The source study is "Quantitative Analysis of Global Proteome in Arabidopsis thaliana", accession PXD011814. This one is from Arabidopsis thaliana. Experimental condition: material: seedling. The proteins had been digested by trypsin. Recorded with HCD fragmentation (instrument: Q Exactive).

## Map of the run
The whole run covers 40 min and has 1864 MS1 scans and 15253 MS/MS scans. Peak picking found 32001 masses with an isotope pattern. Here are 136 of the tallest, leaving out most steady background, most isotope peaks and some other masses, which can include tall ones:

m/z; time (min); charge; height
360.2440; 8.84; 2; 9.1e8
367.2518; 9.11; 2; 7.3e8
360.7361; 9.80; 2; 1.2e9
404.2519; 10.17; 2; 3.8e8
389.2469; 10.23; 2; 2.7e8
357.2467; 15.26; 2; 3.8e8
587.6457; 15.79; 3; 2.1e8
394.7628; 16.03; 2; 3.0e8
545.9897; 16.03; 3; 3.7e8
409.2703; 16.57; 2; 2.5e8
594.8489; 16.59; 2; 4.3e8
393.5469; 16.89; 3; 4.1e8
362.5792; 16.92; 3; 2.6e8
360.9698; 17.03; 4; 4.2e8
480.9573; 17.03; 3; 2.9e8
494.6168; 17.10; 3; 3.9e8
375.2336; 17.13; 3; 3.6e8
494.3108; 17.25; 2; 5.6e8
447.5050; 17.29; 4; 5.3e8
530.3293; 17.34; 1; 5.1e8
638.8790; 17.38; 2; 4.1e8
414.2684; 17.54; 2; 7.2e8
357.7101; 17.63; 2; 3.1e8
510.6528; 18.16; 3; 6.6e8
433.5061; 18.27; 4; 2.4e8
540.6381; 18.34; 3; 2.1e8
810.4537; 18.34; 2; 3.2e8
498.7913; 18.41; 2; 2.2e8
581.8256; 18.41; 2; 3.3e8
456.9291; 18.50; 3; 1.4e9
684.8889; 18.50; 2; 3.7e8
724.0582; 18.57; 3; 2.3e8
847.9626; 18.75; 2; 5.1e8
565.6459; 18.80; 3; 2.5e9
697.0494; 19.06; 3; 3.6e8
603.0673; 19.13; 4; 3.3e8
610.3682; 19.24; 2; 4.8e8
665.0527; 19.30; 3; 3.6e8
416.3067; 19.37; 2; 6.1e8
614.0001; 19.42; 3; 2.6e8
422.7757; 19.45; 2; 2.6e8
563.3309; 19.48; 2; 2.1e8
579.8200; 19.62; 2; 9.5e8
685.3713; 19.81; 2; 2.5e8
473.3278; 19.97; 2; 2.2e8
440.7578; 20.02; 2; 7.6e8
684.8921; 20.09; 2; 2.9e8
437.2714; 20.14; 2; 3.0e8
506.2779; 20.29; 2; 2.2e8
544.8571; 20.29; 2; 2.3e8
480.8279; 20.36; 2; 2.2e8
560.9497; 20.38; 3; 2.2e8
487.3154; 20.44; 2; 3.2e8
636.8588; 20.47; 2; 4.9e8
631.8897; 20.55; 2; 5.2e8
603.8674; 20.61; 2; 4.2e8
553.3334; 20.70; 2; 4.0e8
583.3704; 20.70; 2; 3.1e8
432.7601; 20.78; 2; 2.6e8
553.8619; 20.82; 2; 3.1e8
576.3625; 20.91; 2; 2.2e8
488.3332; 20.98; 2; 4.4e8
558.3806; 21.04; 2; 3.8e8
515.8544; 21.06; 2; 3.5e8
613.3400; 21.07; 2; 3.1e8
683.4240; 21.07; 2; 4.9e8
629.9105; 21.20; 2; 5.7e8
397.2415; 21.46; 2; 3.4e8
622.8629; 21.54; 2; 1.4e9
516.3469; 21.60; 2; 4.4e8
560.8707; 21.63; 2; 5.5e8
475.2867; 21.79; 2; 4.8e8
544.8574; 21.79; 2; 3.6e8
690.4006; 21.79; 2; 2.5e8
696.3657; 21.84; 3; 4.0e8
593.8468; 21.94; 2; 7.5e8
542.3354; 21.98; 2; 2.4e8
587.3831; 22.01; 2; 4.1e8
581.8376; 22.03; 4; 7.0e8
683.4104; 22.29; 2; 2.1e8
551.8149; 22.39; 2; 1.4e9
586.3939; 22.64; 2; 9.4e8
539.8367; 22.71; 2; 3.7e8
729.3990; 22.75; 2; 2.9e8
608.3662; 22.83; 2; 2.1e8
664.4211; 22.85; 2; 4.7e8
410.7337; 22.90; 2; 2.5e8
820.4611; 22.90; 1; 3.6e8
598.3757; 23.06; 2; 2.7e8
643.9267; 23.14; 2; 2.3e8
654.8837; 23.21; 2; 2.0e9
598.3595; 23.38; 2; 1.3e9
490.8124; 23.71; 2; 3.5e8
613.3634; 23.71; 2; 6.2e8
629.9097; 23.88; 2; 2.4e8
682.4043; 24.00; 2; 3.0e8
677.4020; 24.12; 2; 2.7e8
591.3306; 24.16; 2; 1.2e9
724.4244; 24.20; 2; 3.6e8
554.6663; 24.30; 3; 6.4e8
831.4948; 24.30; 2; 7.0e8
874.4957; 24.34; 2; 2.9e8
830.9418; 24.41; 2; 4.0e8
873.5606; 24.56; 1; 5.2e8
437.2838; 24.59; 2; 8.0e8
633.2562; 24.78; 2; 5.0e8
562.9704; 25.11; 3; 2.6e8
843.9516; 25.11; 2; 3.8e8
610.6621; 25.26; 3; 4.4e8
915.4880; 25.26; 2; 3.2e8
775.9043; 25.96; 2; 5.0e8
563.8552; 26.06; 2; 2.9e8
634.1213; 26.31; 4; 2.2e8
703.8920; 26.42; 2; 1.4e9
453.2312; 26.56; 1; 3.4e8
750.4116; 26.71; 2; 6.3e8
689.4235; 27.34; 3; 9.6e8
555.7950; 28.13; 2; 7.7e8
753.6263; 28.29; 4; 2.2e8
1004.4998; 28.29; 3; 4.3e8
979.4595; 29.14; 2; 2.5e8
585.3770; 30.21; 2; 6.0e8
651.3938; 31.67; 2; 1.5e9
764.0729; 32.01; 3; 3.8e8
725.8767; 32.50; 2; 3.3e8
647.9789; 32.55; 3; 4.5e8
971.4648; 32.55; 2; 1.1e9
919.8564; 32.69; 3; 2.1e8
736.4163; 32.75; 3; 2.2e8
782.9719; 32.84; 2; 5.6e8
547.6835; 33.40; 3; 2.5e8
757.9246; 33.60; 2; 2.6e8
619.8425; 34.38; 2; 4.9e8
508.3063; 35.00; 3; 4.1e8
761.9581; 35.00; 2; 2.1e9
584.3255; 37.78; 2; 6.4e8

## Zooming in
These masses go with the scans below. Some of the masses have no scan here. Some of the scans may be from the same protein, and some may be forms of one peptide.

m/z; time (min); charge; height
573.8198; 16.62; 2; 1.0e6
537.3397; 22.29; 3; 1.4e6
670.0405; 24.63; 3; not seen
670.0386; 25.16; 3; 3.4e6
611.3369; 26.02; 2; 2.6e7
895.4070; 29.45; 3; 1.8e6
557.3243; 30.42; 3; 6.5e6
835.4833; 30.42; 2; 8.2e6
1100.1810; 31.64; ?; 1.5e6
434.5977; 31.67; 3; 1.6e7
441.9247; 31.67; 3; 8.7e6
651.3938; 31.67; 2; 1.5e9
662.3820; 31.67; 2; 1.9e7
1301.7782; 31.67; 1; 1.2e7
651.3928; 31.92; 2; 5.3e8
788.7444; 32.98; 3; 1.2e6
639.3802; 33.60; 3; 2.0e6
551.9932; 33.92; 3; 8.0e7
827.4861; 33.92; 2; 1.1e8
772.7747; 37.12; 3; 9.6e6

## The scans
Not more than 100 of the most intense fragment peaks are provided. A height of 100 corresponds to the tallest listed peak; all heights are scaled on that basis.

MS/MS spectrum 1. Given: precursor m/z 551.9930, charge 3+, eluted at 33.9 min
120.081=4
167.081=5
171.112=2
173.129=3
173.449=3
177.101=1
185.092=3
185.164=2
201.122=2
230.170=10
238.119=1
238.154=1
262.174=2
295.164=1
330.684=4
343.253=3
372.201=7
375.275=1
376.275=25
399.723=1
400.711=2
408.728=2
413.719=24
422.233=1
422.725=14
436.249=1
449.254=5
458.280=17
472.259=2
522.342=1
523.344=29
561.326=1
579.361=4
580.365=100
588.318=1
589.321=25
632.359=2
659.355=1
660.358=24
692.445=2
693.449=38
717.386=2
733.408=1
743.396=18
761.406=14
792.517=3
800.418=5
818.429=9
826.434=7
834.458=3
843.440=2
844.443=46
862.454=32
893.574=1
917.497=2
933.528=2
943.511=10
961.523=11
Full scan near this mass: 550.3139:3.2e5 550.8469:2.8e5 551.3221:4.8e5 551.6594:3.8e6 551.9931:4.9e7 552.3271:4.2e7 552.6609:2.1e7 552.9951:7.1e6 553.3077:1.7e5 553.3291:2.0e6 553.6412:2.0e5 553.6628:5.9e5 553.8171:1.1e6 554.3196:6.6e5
Fragment ions:
mz,ion
376.275,y1+ +K(tmt)
523.344,y2+ +F
262.174,y2++
580.365,y3+ +G
693.449,y4+ +L
792.517,y5+ +V
343.253,b1+ +(tmt)-I
458.280,b2+ +D
589.321,b3+ +M
660.358,b4+ +A
761.406,b5+ +T
862.454,b6+ +T
961.523,b7+ +V
743.396,b5-H2O+
844.443,b6-H2O+
943.511,b7-H2O+
561.326,a3+
632.359,a4+
733.408,a5+
834.458,a6+
933.528,a7+
171.112,internal LG
173.129,internal TV-CO
201.122,internal TV
120.081,F immonium
230.170,intact tag
Best match: (tmt)-IDMATTVLGFK(tmt), 0.99
Source protein: (S)-2-hydroxy-acid oxidase (AT9943_LOCUS11023, A0A7G2EKV9)

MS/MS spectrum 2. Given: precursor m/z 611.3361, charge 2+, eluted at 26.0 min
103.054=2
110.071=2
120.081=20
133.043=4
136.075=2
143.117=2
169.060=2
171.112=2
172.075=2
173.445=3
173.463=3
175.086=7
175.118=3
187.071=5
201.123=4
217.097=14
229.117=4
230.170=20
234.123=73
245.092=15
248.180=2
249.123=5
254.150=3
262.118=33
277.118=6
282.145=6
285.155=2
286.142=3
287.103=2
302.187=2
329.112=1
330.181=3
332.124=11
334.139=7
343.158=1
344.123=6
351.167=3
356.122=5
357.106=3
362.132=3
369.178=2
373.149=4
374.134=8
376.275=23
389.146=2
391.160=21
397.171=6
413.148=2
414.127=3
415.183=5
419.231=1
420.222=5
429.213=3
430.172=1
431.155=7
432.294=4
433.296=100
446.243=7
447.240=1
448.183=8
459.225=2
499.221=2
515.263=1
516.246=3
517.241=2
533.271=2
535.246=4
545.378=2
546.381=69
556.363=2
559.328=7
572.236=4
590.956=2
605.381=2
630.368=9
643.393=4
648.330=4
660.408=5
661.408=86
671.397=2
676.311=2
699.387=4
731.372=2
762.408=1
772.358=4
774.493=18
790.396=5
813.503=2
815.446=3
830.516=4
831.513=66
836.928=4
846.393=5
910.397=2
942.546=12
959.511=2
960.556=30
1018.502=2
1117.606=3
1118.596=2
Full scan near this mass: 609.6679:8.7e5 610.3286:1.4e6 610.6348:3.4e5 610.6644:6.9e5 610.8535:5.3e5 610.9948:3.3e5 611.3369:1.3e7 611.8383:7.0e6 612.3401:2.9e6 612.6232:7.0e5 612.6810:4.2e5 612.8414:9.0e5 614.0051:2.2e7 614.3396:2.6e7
Fragment ions:
mz,ion
376.275,y1+ +K(tmt)
433.296,y2+ +G
546.381,y3+ +L
661.408,y4+ +D
774.493,y5+ +L
831.513,y6+ +G
960.556,y7+ +E
262.118,b2+ +NF
391.160,b3+ +E
448.183,b4+ +G
846.393,b8+
643.393,y4-H2O+
813.503,y6-H2O+
942.546,y7-H2O+
245.092,b2-NH3+
373.149,b3-H2O+
374.134,b3-NH3+
430.172,b4-H2O+
431.155,b4-NH3+
234.123,a2+
143.117,internal GL-CO
169.060,internal EG-H2O
171.112,internal GL
187.071,internal EG
201.123,internal LD-CO
229.117,internal LD
249.123,internal FE-CO
277.118,internal FE
286.142,internal GLD
334.139,internal FEG
415.183,internal EGLD
120.081,F immonium
230.170,intact tag
Best match: NFEGLDLGK(tmt), 0.99
Source protein: (S)-2-hydroxy-acid oxidase (AT9943_LOCUS11023, A0A7G2EKV9) (or a close relative)

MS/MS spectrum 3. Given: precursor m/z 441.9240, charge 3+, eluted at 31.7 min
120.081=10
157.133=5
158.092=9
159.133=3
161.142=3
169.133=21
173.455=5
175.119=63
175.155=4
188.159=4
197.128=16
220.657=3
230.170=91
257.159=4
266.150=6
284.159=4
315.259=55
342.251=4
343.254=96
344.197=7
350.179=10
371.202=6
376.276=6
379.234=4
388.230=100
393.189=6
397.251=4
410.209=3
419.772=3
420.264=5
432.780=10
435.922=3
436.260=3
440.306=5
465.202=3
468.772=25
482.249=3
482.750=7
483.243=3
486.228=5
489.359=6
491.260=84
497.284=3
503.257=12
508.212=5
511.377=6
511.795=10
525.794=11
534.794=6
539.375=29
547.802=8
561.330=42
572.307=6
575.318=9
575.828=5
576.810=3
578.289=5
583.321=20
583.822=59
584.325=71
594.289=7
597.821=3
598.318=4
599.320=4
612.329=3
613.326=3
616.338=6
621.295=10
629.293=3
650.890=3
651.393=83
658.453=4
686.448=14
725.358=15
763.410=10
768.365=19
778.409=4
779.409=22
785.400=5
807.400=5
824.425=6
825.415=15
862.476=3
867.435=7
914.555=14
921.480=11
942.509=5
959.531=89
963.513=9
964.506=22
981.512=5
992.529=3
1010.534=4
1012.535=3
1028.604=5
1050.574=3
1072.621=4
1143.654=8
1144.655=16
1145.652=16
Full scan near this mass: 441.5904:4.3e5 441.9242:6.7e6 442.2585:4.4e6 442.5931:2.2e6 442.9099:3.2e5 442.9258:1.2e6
Fragment ions:
mz,ion
175.119,y1+ +R
388.230,y4+ +GGV
981.512,y9+
491.260,y9++
343.254,b1+ +(tmt)-I
440.306,b2+ +P
539.375,b3+ +V
686.448,b4+ +F
1050.574,b8+
158.092,y1-NH3+
257.159,y2-NH3+
371.202,y4-NH3+
508.212,y5-NH3+
621.295,y6-NH3+
768.365,y7-NH3+
867.435,y8-NH3+
482.249,y9-H2O++
482.750,y9-NH3++
315.259,a1+
511.377,a3+
435.922,prec-H2O+++
344.197,internal PVF
594.289,internal PVFLD(na)
120.081,F immonium
230.170,intact tag
436.260,prec-H2O+++ isotope
Best match: (tmt)-IPVFLDGGVR plus a sodium ion in place of a proton (+21.982 Da), site not determined, 0.90
Source protein: (S)-2-hydroxy-acid oxidase (AT9943_LOCUS11023, A0A7G2EKV9) (or a close relative)

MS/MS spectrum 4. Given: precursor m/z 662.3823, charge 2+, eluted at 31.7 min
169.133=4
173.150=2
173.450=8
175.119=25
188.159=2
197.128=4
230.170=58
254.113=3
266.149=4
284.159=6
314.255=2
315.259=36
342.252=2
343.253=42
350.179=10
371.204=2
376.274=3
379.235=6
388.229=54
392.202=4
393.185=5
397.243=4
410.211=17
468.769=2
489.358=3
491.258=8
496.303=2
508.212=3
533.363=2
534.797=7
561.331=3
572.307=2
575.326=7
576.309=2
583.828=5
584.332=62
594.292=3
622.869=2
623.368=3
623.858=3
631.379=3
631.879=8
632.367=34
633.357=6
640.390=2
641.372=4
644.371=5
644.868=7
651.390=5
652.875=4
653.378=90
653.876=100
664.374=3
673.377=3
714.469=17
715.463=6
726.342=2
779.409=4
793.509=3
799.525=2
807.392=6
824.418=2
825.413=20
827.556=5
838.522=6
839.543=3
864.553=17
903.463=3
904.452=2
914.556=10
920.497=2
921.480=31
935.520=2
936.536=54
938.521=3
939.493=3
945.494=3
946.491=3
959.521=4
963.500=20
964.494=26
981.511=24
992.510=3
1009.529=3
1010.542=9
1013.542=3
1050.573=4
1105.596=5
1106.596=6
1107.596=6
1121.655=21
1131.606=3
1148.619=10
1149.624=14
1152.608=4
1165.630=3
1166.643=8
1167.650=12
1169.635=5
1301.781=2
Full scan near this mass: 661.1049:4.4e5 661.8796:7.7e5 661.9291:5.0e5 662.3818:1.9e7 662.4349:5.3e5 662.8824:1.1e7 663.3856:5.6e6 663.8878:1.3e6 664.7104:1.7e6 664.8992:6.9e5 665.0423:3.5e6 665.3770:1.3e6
Same neutral mass as scan 3, at another charge and at about the same time. Recurring here: scan 3's b1+, b8+, y1+, y4+, y9+ and y9++.
Fragment ions:
mz,ion
175.119,y1+ +R
388.229,y4+ +GGV
981.511,y9+
491.258,y9++
343.253,b1+ +(tmt)-I
799.525,b5+
936.536,b6+ +D(na)
1050.573,b8+ +GG
371.204,y4-NH3+
508.212,y5-NH3+
963.500,y9-H2O+
315.259,a1+
653.378,prec-H2O++
169.133,internal PV-CO
197.128,internal PV
594.292,internal PVFLD(na)
230.170,intact tag
653.876,prec-H2O++ isotope
Best match: (tmt)-IPVFLDGGVR with a sodium ion in place of a proton (+21.982 Da); the site is not settled, 0.90
Source protein: (S)-2-hydroxy-acid oxidase (AT9943_LOCUS11023, A0A7G2EKV9) (or a close relative)

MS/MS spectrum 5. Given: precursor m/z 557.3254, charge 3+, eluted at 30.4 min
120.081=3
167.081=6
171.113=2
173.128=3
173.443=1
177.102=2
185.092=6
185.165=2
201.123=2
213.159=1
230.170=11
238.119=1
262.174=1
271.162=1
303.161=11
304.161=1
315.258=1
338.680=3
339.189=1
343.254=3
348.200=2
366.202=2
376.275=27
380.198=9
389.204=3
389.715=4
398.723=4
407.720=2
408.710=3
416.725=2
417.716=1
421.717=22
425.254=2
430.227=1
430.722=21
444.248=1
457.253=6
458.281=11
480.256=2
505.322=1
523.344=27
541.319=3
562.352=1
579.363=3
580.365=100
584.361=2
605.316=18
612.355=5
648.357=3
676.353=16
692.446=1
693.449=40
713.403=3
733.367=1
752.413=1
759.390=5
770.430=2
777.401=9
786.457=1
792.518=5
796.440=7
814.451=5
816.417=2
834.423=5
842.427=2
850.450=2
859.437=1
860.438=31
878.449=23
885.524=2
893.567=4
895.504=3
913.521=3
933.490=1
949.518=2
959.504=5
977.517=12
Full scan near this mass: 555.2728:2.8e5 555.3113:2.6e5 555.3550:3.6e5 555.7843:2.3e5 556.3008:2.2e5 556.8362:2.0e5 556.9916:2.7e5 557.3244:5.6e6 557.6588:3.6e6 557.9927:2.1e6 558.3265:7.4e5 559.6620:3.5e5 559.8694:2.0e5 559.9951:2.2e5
Compared with scan 1, the neutral mass is about 16.00 Da heavier. The peaks in common include that scan's b1+, b2+, y1+, y2+, y2++, y3+, y4+ and y5+. Moved by the same mass: scan 1's b3+ to 605.316, b4+ to 676.353, b5+ to 777.401, b6+ to 878.449, b7+ to 977.517.
Fragment ions:
mz,ion
376.275,y1+ +K(tmt)
523.344,y2+ +F
262.174,y2++
580.365,y3+ +G
693.449,y4+ +L
792.518,y5+ +V
893.567,y6+ +T
343.254,b1+ +(tmt)-I
458.281,b2+ +D
605.316,b3+ +M(ox)
676.353,b4+ +A
777.401,b5+ +T
878.449,b6+ +T
977.517,b7+ +V
562.352,y3-H2O+
541.319,b3-CH4SO+
612.355,b4-CH4SO+
713.403,b5-CH4SO+
759.390,b5-H2O+
814.451,b6-CH4SO+
860.438,b6-H2O+
913.521,b7-CH4SO+
959.504,b7-H2O+
315.258,a1+
648.357,a4+
850.450,a6+
949.518,a7+
171.113,internal LG
173.128,internal TV-CO
185.165,internal VL-CO
201.123,internal TV
213.159,internal VL
120.081,F immonium
230.170,intact tag
Best match: (tmt)-IDM(ox)ATTVLGFK(tmt), 0.99
Source protein: (S)-2-hydroxy-acid oxidase (AT9943_LOCUS11023, A0A7G2EKV9)

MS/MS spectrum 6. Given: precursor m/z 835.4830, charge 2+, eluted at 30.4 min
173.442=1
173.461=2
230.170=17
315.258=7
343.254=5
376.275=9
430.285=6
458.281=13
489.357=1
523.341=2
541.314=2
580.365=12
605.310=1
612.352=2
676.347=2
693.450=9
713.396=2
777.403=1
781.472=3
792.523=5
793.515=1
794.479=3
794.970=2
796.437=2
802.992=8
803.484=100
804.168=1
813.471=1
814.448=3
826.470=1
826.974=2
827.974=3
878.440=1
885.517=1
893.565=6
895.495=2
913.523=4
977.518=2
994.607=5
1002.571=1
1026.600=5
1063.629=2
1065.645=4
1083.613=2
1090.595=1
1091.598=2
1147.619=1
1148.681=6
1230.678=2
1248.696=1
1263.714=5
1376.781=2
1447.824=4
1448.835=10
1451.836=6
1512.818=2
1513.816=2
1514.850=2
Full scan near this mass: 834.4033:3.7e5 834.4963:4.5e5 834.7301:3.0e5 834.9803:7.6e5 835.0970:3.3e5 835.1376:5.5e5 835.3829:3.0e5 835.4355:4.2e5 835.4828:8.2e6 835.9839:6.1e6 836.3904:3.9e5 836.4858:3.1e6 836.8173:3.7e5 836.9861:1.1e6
Same neutral mass as scan 5, in a different charge state and at about the same time. The peaks in common include scan 5's b6+, b7+, y1+, y2+, y3+, y4+, y5+ and y6+.
Fragment ions:
mz,ion
376.275,y1+ +K(tmt)
523.341,y2+ +F
580.365,y3+ +G
693.450,y4+ +L
792.523,y5+ +V
893.565,y6+ +T
994.607,y7+ +T
1065.645,y8+ +A
343.254,b1+ +(tmt)-I
458.281,b2+ +D
605.310,b3+ +M(ox)
676.347,b4+ +A
777.403,b5+ +T
878.440,b6+ +T
977.518,b7+ +V
1090.595,b8+ +L
1147.619,b9+ +G
1148.681,y9-CH4SO+
1263.714,y10-CH4SO+
541.314,b3-CH4SO+
612.352,b4-CH4SO+
814.448,b6-CH4SO+
913.523,b7-CH4SO+
1026.600,b8-CH4SO+
315.258,a1+
430.285,a2+
803.484,prec-CH4SO++
826.470,prec-H2O++
826.974,prec-NH3++
230.170,intact tag
Best match: (tmt)-IDM(ox)ATTVLGFK(tmt), 0.99
Source protein: (S)-2-hydroxy-acid oxidase (AT9943_LOCUS11023, A0A7G2EKV9)

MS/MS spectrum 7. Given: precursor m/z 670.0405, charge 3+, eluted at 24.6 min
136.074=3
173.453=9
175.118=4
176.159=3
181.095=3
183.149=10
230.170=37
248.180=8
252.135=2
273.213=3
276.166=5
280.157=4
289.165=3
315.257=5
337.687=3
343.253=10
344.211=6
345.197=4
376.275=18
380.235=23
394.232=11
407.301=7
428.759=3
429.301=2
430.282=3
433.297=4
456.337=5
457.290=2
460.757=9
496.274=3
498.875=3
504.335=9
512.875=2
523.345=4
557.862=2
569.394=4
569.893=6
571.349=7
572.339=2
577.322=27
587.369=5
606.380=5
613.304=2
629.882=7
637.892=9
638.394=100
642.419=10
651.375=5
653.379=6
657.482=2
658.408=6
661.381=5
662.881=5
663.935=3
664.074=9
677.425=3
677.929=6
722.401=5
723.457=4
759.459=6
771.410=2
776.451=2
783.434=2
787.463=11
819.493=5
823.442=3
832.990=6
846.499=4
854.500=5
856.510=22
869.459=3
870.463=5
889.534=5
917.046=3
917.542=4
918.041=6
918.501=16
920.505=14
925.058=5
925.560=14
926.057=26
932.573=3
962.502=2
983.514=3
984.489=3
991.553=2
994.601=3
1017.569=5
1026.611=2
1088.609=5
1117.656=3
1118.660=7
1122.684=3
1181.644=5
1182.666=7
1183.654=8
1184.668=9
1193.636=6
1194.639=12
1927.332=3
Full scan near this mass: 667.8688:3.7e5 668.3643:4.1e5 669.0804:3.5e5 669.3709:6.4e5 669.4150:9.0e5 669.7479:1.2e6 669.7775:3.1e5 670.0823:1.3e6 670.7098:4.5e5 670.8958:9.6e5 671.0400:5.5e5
Fragment ions:
mz,ion
376.275,y1+ +K(tmt)
504.335,y2+ +Q
651.375,y3+ +M(ox)
722.401,y4+ +A
823.442,y5+ +T
920.505,y6+ +P
460.757,y6++
991.553,y7+ +A
496.274,y7++
343.253,b1+ +(tmt)-I
430.282,b2+ +S
577.322,b3+ +M(ox)
787.463,b5+ +PI
918.501,b6+ +M
1017.569,b7+ +V
1088.609,b8+ +A
587.369,y3-CH4SO+
658.408,y4-CH4SO+
856.510,y6-CH4SO+
428.759,y6-CH4SO++
1026.611,y8-CH4SO+
723.457,b5-CH4SO+
854.500,b6-CH4SO+
315.257,a1+
759.459,a5+
230.170,intact tag
Best match: (tmt)-ISM(ox)PIMVAPTAM(ox)QK(tmt), 0.99
Source protein: (S)-2-hydroxy-acid oxidase (AT9943_LOCUS11023, A0A7G2EKV9)

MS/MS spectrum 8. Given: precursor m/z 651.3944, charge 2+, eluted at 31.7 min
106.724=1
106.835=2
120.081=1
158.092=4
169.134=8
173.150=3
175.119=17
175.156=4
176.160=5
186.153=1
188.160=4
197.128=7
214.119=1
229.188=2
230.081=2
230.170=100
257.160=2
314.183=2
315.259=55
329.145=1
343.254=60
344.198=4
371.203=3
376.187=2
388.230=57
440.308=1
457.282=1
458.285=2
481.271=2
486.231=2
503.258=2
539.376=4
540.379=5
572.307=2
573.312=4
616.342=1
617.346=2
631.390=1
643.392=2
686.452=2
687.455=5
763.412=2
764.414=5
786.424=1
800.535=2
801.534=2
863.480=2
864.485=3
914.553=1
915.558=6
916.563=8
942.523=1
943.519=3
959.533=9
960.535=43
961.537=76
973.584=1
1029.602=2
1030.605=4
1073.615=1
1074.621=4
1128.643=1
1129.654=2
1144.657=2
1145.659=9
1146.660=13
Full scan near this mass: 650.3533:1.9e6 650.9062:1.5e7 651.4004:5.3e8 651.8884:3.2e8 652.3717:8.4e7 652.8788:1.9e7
Relative to scan 4, the neutral mass is about 21.98 Da lighter. Shared peaks include that scan's b1+, y1+ and y4+. Moved by the same mass: scan 4's b6+ to 914.553, y9+ to 959.533.
Fragment ions:
mz,ion
175.119,y1+ +R
388.230,y4+ +GGV
503.258,y5+ +D
616.342,y6+ +L
763.412,y7+ +F
959.533,y9+ +PV
343.254,b1+ +(tmt)-I
440.308,b2+ +P
539.376,b3+ +V
914.553,b6+ +FLD
158.092,y1-NH3+
257.160,y2-NH3+
314.183,y3-NH3+
371.203,y4-NH3+
486.231,y5-NH3+
315.259,a1+
214.119,internal GGV
329.145,internal DGGV
344.198,internal PVF
376.187,internal FLD
457.282,internal PVFL
572.307,internal PVFLD
120.081,F immonium
230.170,intact tag
Best match: (tmt)-IPVFLDGGVR, 0.99
Source protein: (S)-2-hydroxy-acid oxidase (AT9943_LOCUS11023, A0A7G2EKV9) (or a close relative)

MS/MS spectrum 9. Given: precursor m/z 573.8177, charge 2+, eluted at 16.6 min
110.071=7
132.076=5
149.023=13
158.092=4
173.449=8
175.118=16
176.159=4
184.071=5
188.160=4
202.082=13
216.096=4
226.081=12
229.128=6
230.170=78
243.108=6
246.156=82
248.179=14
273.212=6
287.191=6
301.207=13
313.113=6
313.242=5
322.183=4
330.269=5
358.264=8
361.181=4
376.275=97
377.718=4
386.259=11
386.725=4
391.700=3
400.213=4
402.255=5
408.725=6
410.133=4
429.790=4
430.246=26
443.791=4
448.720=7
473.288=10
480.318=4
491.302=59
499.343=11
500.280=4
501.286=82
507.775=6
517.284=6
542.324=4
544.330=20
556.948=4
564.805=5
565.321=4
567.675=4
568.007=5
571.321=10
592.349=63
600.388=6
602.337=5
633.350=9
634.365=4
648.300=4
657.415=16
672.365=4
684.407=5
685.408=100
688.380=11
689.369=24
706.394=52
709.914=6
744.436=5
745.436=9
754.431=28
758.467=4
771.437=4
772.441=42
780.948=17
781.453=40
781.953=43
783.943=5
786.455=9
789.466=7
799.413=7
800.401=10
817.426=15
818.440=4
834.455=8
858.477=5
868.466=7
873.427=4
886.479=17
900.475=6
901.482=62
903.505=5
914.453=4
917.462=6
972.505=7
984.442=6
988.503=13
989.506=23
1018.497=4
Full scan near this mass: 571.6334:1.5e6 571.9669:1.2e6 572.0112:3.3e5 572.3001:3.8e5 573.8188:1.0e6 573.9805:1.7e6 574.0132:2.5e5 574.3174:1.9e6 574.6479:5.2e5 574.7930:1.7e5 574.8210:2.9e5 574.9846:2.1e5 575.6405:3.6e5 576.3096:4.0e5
Fragment ions:
mz,ion
175.118,y1+ +R
246.156,y2+ +A
361.181,y3+ +D
287.191,b1+ +(tmt)-G
386.259,b2+ +V
499.343,b3+ +L
600.388,b4+ +T
657.415,b5+ +G
786.455,b6+ +E
901.482,b7+ +D
158.092,y1-NH3+
229.128,y2-NH3+
358.264,a2+
230.170,intact tag
Best match: (tmt)-GVLTGEDAR, 0.99
Source protein: (S)-2-hydroxy-acid oxidase (AT9943_LOCUS11023, A0A7G2EKV9) (or a close relative)
Probably co-isolated: (tmt)-AEAALSNQNTDK(tmt) [z=3] - y1+ 376.275, b2+ 430.246, y2+ 491.302, b3+ 501.286, y3+ 592.349, b5+ 685.408, y4+ 706.394, b6+ 772.441, y5+ 834.455, b7+ 886.479

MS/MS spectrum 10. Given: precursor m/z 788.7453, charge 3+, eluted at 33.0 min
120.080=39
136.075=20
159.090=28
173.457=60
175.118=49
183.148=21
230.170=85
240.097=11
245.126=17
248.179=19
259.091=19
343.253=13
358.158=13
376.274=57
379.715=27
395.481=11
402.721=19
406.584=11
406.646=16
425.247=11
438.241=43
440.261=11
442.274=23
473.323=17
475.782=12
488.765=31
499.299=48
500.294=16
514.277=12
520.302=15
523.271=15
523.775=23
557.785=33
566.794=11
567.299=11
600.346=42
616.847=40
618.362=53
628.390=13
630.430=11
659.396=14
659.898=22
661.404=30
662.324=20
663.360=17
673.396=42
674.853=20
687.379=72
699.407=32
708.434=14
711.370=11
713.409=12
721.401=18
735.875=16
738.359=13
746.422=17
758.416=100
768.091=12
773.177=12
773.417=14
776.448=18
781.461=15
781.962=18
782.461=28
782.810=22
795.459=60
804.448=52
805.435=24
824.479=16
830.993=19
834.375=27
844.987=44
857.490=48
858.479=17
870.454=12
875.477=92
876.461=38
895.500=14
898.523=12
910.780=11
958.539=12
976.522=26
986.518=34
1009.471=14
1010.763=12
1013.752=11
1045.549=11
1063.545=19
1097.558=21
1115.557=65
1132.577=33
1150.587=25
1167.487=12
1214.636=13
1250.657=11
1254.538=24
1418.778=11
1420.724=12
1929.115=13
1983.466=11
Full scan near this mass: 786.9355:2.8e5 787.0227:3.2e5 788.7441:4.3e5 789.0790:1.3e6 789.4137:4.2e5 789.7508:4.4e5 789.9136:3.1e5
Fragment ions:
mz,ion
175.118,y1+ +R
442.274,y4+ +PGI
499.299,y5+ +G
600.346,y6+ +T
687.379,y7+ +S
758.416,y8+ +A
379.715,y8++
857.490,y9+ +V
986.518,y10+ +E
1115.557,y11+ +E
1214.636,y12+ +V
618.362,b4+
804.448,b5+ +W
875.477,b6+ +A
976.522,b7+ +T
1063.545,b8+ +S
1150.587,b9+ +S
425.247,y4-NH3+
1097.558,y11-H2O+
1045.549,b8-H2O+
1132.577,b9-H2O+
776.448,a5+
358.158,internal VEE
159.090,W immonium
230.170,intact tag
Best match: (tmt)-TLSSWATSSVEEVASTGPGIR, 0.98
Source protein: (S)-2-hydroxy-acid oxidase (AT9943_LOCUS11023, A0A7G2EKV9) (or a close relative)

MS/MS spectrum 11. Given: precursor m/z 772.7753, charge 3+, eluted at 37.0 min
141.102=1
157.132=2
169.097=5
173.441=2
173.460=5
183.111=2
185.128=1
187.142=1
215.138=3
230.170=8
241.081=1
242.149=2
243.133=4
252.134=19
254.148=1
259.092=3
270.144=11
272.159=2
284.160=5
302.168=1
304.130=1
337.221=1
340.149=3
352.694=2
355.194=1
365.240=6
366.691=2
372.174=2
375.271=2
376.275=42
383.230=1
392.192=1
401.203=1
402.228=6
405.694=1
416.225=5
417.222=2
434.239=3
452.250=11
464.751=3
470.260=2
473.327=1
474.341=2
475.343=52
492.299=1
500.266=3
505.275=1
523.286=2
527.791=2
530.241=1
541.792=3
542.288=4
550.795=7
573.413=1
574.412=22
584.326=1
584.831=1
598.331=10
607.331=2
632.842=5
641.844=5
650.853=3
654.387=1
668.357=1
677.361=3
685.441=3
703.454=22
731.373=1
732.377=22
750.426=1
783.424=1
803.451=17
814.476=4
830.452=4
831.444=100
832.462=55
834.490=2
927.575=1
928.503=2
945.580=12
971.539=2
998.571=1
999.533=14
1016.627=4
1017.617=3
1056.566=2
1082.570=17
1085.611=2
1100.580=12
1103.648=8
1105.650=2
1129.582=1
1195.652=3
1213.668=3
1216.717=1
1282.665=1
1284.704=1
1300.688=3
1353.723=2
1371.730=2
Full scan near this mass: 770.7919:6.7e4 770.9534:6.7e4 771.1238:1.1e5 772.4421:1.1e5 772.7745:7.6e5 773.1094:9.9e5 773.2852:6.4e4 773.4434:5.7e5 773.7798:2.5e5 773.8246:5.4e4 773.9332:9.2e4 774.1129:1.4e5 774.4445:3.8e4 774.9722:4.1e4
Fragment ions:
mz,ion
376.275,y1+ +K(tmt)
475.343,y2+ +V
574.412,y3+ +V
703.454,y4+ +E
945.580,y6+ +LE
1016.627,y7+ +A
1103.648,y8+ +S
732.377,b4+
831.444,b5+ +V
928.503,b6+ +P
999.533,b7+ +A
1100.580,b8+ +T
1213.668,b9+ +I
1300.688,b10+ +S
1371.730,b11+ +A
685.441,y4-H2O+
927.575,y6-H2O+
1082.570,b8-H2O+
1195.652,b9-H2O+
1353.723,b11-H2O+
803.451,a5+
971.539,a7+
141.102,internal PA-CO
157.132,internal AL-CO
169.097,internal PA
185.128,internal AL
187.142,internal TI-CO
215.138,internal TI
241.081,internal EE-H2O
243.133,internal LE
252.134,internal PAT-H2O
254.148,internal ISA-H2O
259.092,internal EE
270.144,internal PAT
272.159,internal ISA
284.160,internal TIS-H2O
302.168,internal TIS
372.174,internal LEE
383.230,internal PATI
401.203,internal SALE
470.260,internal PATIS
230.170,intact tag
Best match: (tmt)-Q(-nh3)LDYVPATISALEEVVK(tmt), 0.70 / something unlisted, 0.30
Source protein: (S)-2-hydroxy-acid oxidase (AT9943_LOCUS11023, A0A7G2EKV9) (or a close relative), if the peptide is right

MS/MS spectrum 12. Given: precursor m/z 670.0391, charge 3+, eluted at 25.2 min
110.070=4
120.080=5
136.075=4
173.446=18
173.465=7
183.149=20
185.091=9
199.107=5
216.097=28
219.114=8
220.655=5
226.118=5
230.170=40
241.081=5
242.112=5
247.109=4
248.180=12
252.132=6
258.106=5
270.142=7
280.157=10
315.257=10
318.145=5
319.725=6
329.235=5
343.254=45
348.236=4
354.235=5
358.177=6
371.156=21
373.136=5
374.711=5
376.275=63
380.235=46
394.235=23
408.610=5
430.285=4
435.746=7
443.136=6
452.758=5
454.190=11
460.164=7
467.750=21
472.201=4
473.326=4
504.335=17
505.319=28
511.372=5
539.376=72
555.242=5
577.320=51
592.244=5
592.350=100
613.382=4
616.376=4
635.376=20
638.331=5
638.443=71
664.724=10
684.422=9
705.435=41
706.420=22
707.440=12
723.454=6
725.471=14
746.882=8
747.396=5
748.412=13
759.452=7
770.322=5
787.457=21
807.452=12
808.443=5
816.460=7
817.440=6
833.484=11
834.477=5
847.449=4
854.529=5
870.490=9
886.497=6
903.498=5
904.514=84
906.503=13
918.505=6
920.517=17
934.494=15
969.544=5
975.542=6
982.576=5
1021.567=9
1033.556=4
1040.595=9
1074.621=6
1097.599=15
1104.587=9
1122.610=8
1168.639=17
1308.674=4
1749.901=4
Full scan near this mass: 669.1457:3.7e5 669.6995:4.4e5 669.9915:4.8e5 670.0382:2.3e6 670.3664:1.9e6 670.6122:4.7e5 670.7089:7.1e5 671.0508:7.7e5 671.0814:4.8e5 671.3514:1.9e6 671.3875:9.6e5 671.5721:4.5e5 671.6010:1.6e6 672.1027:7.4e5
Same precursor as scan 7. A modification may sit on another residue here, which would move the fragments between the two sites. Recurring here: that scan's b1+, b2+, b3+, b5+, y1+ and y2+.
Fragment ions:
mz,ion
376.275,y1+ +K(tmt)
504.335,y2+ +Q
635.376,y3+ +M
706.420,y4+ +A
807.452,y5+ +T
904.514,y6+ +P
452.758,y6++
975.542,y7+ +A
1074.621,y8+ +V
343.254,b1+ +(tmt)-I
430.285,b2+ +S
577.320,b3+ +M(ox)
787.457,b5+ +PI
934.494,b6+ +M(ox)
1033.556,b7+ +V
1104.587,b8+ +A
886.497,y6-H2O+
723.454,b5-CH4SO+
870.490,b6-CH4SO+
1040.595,b8-CH4SO+
315.257,a1+
906.503,a6+
318.145,internal M(ox)VA
358.177,internal M(ox)PI
230.170,intact tag
Best match: (tmt)-ISM(ox)PIM(ox)VAPTAMQK(tmt), 0.99
Source protein: (S)-2-hydroxy-acid oxidase (AT9943_LOCUS11023, A0A7G2EKV9)

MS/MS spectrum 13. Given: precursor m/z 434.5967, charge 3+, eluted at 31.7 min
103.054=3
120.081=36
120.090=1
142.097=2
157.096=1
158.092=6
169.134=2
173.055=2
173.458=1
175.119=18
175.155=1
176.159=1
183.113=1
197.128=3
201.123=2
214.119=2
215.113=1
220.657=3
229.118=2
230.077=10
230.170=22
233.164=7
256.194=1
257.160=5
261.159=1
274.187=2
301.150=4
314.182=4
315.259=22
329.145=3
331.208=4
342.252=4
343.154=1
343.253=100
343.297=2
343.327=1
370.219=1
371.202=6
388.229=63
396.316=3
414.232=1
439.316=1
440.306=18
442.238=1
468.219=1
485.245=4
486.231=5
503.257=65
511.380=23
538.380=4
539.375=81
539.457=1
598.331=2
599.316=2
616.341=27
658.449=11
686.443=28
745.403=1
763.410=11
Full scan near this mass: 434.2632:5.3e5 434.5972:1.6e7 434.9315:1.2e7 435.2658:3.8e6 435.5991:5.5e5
The same neutral mass as scan 8, in a different charge state and at about the same time. The peaks in common include scan 8's b1+, b2+, b3+, y1+, y4+, y5+, y6+ and y7+.
Fragment ions:
mz,ion
175.119,y1+ +R
274.187,y2+ +V
331.208,y3+ +G
388.229,y4+ +G
503.257,y5+ +D
616.341,y6+ +L
763.410,y7+ +F
343.253,b1+ +(tmt)-I
440.306,b2+ +P
539.375,b3+ +V
686.443,b4+ +F
158.092,y1-NH3+
257.160,y2-NH3+
314.182,y3-NH3+
370.219,y4-H2O+
371.202,y4-NH3+
485.245,y5-H2O+
486.231,y5-NH3+
598.331,y6-H2O+
599.316,y6-NH3+
745.403,y7-H2O+
315.259,a1+
511.380,a3+
658.449,a4+
157.096,internal GV
169.134,internal PV-CO
173.055,internal DG
197.128,internal PV
201.123,internal LD-CO
214.119,internal GGV
229.118,internal LD
230.077,internal DGG
233.164,internal FL-CO
261.159,internal FL
329.145,internal DGGV
120.081,F immonium
230.170,intact tag
Best match: (tmt)-IPVFLDGGVR, 0.99
Source protein: (S)-2-hydroxy-acid oxidase (AT9943_LOCUS11023, A0A7G2EKV9) (or a close relative)

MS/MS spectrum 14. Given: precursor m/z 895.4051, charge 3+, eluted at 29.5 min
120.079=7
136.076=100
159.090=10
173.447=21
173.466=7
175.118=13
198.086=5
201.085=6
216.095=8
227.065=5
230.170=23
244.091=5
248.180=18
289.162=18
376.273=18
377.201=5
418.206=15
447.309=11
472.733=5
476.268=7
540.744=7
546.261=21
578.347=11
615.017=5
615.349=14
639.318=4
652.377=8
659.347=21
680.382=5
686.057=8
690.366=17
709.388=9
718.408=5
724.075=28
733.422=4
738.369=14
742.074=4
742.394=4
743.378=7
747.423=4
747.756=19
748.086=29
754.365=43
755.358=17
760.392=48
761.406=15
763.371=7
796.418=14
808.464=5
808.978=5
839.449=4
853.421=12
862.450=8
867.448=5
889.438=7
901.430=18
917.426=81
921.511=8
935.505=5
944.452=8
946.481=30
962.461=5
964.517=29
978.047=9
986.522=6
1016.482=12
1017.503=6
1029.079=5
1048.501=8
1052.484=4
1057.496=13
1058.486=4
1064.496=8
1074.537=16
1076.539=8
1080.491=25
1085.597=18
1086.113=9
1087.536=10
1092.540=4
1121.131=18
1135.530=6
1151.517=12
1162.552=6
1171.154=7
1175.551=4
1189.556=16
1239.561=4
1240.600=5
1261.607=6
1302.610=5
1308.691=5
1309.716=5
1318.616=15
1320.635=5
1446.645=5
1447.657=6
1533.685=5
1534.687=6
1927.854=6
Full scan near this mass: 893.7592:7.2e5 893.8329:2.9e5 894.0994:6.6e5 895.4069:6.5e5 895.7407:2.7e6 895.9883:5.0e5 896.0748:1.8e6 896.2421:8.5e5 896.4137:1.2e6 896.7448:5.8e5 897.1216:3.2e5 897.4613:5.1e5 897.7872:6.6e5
Fragment ions:
mz,ion
175.118,y1+ +R
289.162,y2+ +N
418.206,y3+ +E
546.261,y4+ +Q
659.347,y5+ +L
760.392,y6+ +T
946.481,y7+ +W
1074.537,y8+ +Q
1189.556,y9+ +D
1318.616,y10+ +E
1446.645,y12+ +GA
1533.685,y13+ +S
377.201,b1+ +(tmt)-M(ox)
476.268,b2+ +V
754.365,b4+ +YD
917.426,b5+ +Y
1080.491,b6+ +Y
1151.517,b7+ +A
742.394,y6-H2O+
743.378,y6-NH3+
1057.496,y8-NH3+
690.366,b4-CH4SO+
1302.610,b10-CH4SO+
198.086,internal ASG-H2O
201.085,internal AE
216.095,internal ASG
244.091,internal DQ
136.076,Y immonium
159.090,W immonium
230.170,intact tag
1447.657,y12+ isotope
1534.687,y13+ isotope
Best match: (tmt)-M(ox)VYDYYASGAEDQWTLQENR, 0.99
Source protein: (S)-2-hydroxy-acid oxidase (AT9943_LOCUS11023, A0A7G2EKV9) (or a close relative)

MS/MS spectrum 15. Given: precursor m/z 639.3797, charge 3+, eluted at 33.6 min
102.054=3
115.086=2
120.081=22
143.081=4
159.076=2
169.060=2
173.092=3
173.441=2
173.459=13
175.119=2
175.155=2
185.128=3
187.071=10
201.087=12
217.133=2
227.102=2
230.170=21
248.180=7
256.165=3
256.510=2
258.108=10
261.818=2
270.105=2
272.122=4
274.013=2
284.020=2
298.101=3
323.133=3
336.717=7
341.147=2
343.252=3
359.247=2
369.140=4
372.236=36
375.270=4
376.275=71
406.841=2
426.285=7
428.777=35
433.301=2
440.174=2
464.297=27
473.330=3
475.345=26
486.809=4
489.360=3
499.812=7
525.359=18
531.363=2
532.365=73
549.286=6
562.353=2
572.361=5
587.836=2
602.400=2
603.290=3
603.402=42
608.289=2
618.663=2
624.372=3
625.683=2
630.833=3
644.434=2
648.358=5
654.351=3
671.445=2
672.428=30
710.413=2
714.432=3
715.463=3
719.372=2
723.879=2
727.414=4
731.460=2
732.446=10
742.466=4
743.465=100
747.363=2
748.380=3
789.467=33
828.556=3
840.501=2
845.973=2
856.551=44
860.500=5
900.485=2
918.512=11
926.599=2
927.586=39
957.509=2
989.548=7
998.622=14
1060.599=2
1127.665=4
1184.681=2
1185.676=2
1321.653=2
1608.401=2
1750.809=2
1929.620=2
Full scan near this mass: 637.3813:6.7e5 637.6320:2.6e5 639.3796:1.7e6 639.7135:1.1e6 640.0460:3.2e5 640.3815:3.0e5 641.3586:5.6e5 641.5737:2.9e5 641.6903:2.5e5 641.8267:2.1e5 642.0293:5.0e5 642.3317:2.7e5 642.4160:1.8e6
Fragment ions:
mz,ion
376.275,y1+ +K(tmt)
475.345,y2+ +V
532.365,y3+ +G
603.402,y4+ +A
732.446,y5+ +E
789.467,y6+ +G
918.512,y7+ +E
989.548,y8+ +A
525.359,b3+ +(tmt)-PVV
672.428,b4+ +F
743.465,b5+ +A
856.551,b6+ +L
927.586,b7+ +A
998.622,b8+ +A
1127.665,b9+ +E
1184.681,b10+ +G
359.247,y1-NH3+
714.432,y5-H2O+
644.434,a4+
828.556,a6+
115.086,internal AA-CO
143.081,internal AA
159.076,internal EG-CO
169.060,internal EG-H2O
173.092,internal AE-CO
185.128,internal AL
187.071,internal EG
201.087,internal AE
256.165,internal ALA
258.108,internal AEG
272.122,internal AAE
102.054,E immonium
120.081,F immonium
230.170,intact tag
1185.676,b10+ isotope
Best match: (tmt)-PVVFALAAEGEAGVK(tmt), 0.99
Source protein: (S)-2-hydroxy-acid oxidase (AT9943_LOCUS11023, A0A7G2EKV9)

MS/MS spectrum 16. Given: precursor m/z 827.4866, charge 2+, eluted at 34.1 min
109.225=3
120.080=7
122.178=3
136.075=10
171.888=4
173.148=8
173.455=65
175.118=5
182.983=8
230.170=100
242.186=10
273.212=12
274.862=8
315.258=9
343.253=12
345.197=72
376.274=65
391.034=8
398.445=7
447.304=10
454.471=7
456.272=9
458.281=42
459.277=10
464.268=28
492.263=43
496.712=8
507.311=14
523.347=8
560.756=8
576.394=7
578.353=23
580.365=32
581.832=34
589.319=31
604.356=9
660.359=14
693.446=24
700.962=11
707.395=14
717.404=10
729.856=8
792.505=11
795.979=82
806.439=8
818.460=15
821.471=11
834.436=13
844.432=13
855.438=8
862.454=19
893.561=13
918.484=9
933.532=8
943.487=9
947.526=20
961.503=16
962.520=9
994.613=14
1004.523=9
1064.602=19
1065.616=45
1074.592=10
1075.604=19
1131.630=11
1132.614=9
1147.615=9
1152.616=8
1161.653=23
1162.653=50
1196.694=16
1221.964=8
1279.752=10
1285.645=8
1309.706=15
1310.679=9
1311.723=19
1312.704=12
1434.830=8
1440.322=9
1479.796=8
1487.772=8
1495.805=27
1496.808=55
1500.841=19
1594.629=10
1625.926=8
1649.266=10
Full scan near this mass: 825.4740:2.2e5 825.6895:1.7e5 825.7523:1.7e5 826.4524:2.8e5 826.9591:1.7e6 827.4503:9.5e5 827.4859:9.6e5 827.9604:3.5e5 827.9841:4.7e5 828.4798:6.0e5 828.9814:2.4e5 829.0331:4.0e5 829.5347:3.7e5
Same neutral mass as scan 1, at another charge and at about the same time. The peaks in common include that scan's b3+, b4+, b6+, y1+, y2+, y3+, y4+ and y5+.
Fragment ions:
mz,ion
376.274,y1+ +K(tmt)
523.347,y2+ +F
580.365,y3+ +G
693.446,y4+ +L
792.505,y5+ +V
893.561,y6+ +T
994.613,y7+ +T
1196.694,y9+ +MA
1311.723,y10+ +D
343.253,b1+ +(tmt)-I
458.281,b2+ +D
589.319,b3+ +M
660.359,b4+ +A
862.454,b6+ +TT
1074.592,b8+ +VL
1131.630,b9+ +G
844.432,b6-H2O+
315.258,a1+
120.080,F immonium
230.170,intact tag
Best match: (tmt)-IDMATTVLGFK(tmt), 0.99
Source protein: (S)-2-hydroxy-acid oxidase (AT9943_LOCUS11023, A0A7G2EKV9)

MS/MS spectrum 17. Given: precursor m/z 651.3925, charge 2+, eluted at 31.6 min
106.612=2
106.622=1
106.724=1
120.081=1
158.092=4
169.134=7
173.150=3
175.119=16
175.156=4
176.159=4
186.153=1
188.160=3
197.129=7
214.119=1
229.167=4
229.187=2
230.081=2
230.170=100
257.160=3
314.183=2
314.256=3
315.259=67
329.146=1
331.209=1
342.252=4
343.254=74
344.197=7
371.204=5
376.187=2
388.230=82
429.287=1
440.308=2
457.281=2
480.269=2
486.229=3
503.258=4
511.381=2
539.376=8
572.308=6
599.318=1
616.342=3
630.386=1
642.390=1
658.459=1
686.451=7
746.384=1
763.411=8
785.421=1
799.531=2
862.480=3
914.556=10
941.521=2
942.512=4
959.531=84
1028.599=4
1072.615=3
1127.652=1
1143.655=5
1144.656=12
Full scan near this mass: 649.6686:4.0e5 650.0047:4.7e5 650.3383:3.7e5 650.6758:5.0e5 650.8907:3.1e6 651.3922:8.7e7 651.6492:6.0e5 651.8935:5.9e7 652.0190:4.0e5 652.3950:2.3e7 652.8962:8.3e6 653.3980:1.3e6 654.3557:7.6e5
The same neutral mass as scan 13, at another charge and at about the same time. The peaks in common include scan 13's b3+, b4+, y1+, y3+, y4+, y5+, y6+ and y7+.
Fragment ions:
mz,ion
175.119,y1+ +R
331.209,y3+ +GV
388.230,y4+ +G
503.258,y5+ +D
616.342,y6+ +L
763.411,y7+ +F
862.480,y8+ +V
959.531,y9+ +P
480.269,y9++
343.254,b1+ +(tmt)-I
440.308,b2+ +P
539.376,b3+ +V
686.451,b4+ +F
799.531,b5+ +L
914.556,b6+ +D
1028.599,b8+ +GG
158.092,y1-NH3+
257.160,y2-NH3+
314.183,y3-NH3+
371.204,y4-NH3+
486.229,y5-NH3+
599.318,y6-NH3+
746.384,y7-NH3+
941.521,y9-H2O+
942.512,y9-NH3+
315.259,a1+
511.381,a3+
642.390,prec-H2O++
169.134,internal PV-CO
197.129,internal PV
214.119,internal GGV
329.146,internal DGGV
344.197,internal PVF
376.187,internal FLD
457.281,internal PVFL
572.308,internal PVFLD
120.081,F immonium
230.170,intact tag
Best match: (tmt)-IPVFLDGGVR, 0.99
Source protein: (S)-2-hydroxy-acid oxidase (AT9943_LOCUS11023, A0A7G2EKV9) (or a close relative)

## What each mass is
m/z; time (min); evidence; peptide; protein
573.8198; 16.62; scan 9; (tmt)-GVLTGEDAR; (S)-2-hydroxy-acid oxidase (A0A7G2EKV9) (or a close relative)
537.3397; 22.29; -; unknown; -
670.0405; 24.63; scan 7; (tmt)-ISM(ox)PIMVAPTAM(ox)QK(tmt); (S)-2-hydroxy-acid oxidase (A0A7G2EKV9)
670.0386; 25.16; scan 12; (tmt)-ISM(ox)PIM(ox)VAPTAMQK(tmt); (S)-2-hydroxy-acid oxidase (A0A7G2EKV9)
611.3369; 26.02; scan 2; NFEGLDLGK(tmt); (S)-2-hydroxy-acid oxidase (A0A7G2EKV9) (or a close relative)
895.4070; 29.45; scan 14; (tmt)-M(ox)VYDYYASGAEDQWTLQENR; (S)-2-hydroxy-acid oxidase (A0A7G2EKV9) (or a close relative)
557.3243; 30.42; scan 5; (tmt)-IDM(ox)ATTVLGFK(tmt); (S)-2-hydroxy-acid oxidase (A0A7G2EKV9)
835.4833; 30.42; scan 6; (tmt)-IDM(ox)ATTVLGFK(tmt); (S)-2-hydroxy-acid oxidase (A0A7G2EKV9)
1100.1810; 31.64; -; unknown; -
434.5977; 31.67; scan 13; (tmt)-IPVFLDGGVR; (S)-2-hydroxy-acid oxidase (A0A7G2EKV9) (or a close relative)
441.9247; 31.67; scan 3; (tmt)-IPVFLDGGVR with a sodium ion in place of a proton (+21.982 Da) (unlocalised); (S)-2-hydroxy-acid oxidase (A0A7G2EKV9) (or a close relative)
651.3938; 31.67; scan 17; (tmt)-IPVFLDGGVR; (S)-2-hydroxy-acid oxidase (A0A7G2EKV9) (or a close relative)
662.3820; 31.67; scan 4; (tmt)-IPVFLDGGVR and a sodium ion in place of a proton (+21.982 Da), position not fixed by the fragments; (S)-2-hydroxy-acid oxidase (A0A7G2EKV9) (or a close relative)
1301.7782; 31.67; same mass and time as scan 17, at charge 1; (tmt)-IPVFLDGGVR; (S)-2-hydroxy-acid oxidase (A0A7G2EKV9) (or a close relative)
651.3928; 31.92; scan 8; (tmt)-IPVFLDGGVR; (S)-2-hydroxy-acid oxidase (A0A7G2EKV9) (or a close relative)
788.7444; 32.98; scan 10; (tmt)-TLSSWATSSVEEVASTGPGIR; (S)-2-hydroxy-acid oxidase (A0A7G2EKV9) (or a close relative)
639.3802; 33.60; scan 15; (tmt)-PVVFALAAEGEAGVK(tmt); (S)-2-hydroxy-acid oxidase (A0A7G2EKV9)
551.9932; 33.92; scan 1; (tmt)-IDMATTVLGFK(tmt); (S)-2-hydroxy-acid oxidase (A0A7G2EKV9)
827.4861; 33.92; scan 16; (tmt)-IDMATTVLGFK(tmt); (S)-2-hydroxy-acid oxidase (A0A7G2EKV9)
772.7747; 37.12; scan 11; (tmt)-Q(-nh3)LDYVPATISALEEVVK(tmt) (uncertain); (S)-2-hydroxy-acid oxidase (A0A7G2EKV9) (or a close relative), if the peptide is right

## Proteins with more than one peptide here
- Scans 1, 2, 3, 4, 5, 6, 7, 8, 9, 10, 12, 13, 14, 15, 16 and 17: 8 peptides of (S)-2-hydroxy-acid oxidase (AT9943_LOCUS11023, A0A7G2EKV9). These scans cover residues 20-39, 58-68, 104-124, 182-190, 231-239, 310-324, 446-459 and 657-666 of its 744 residues. 5 of the peptides could also come from a close relative. Scan 11 may belong here too.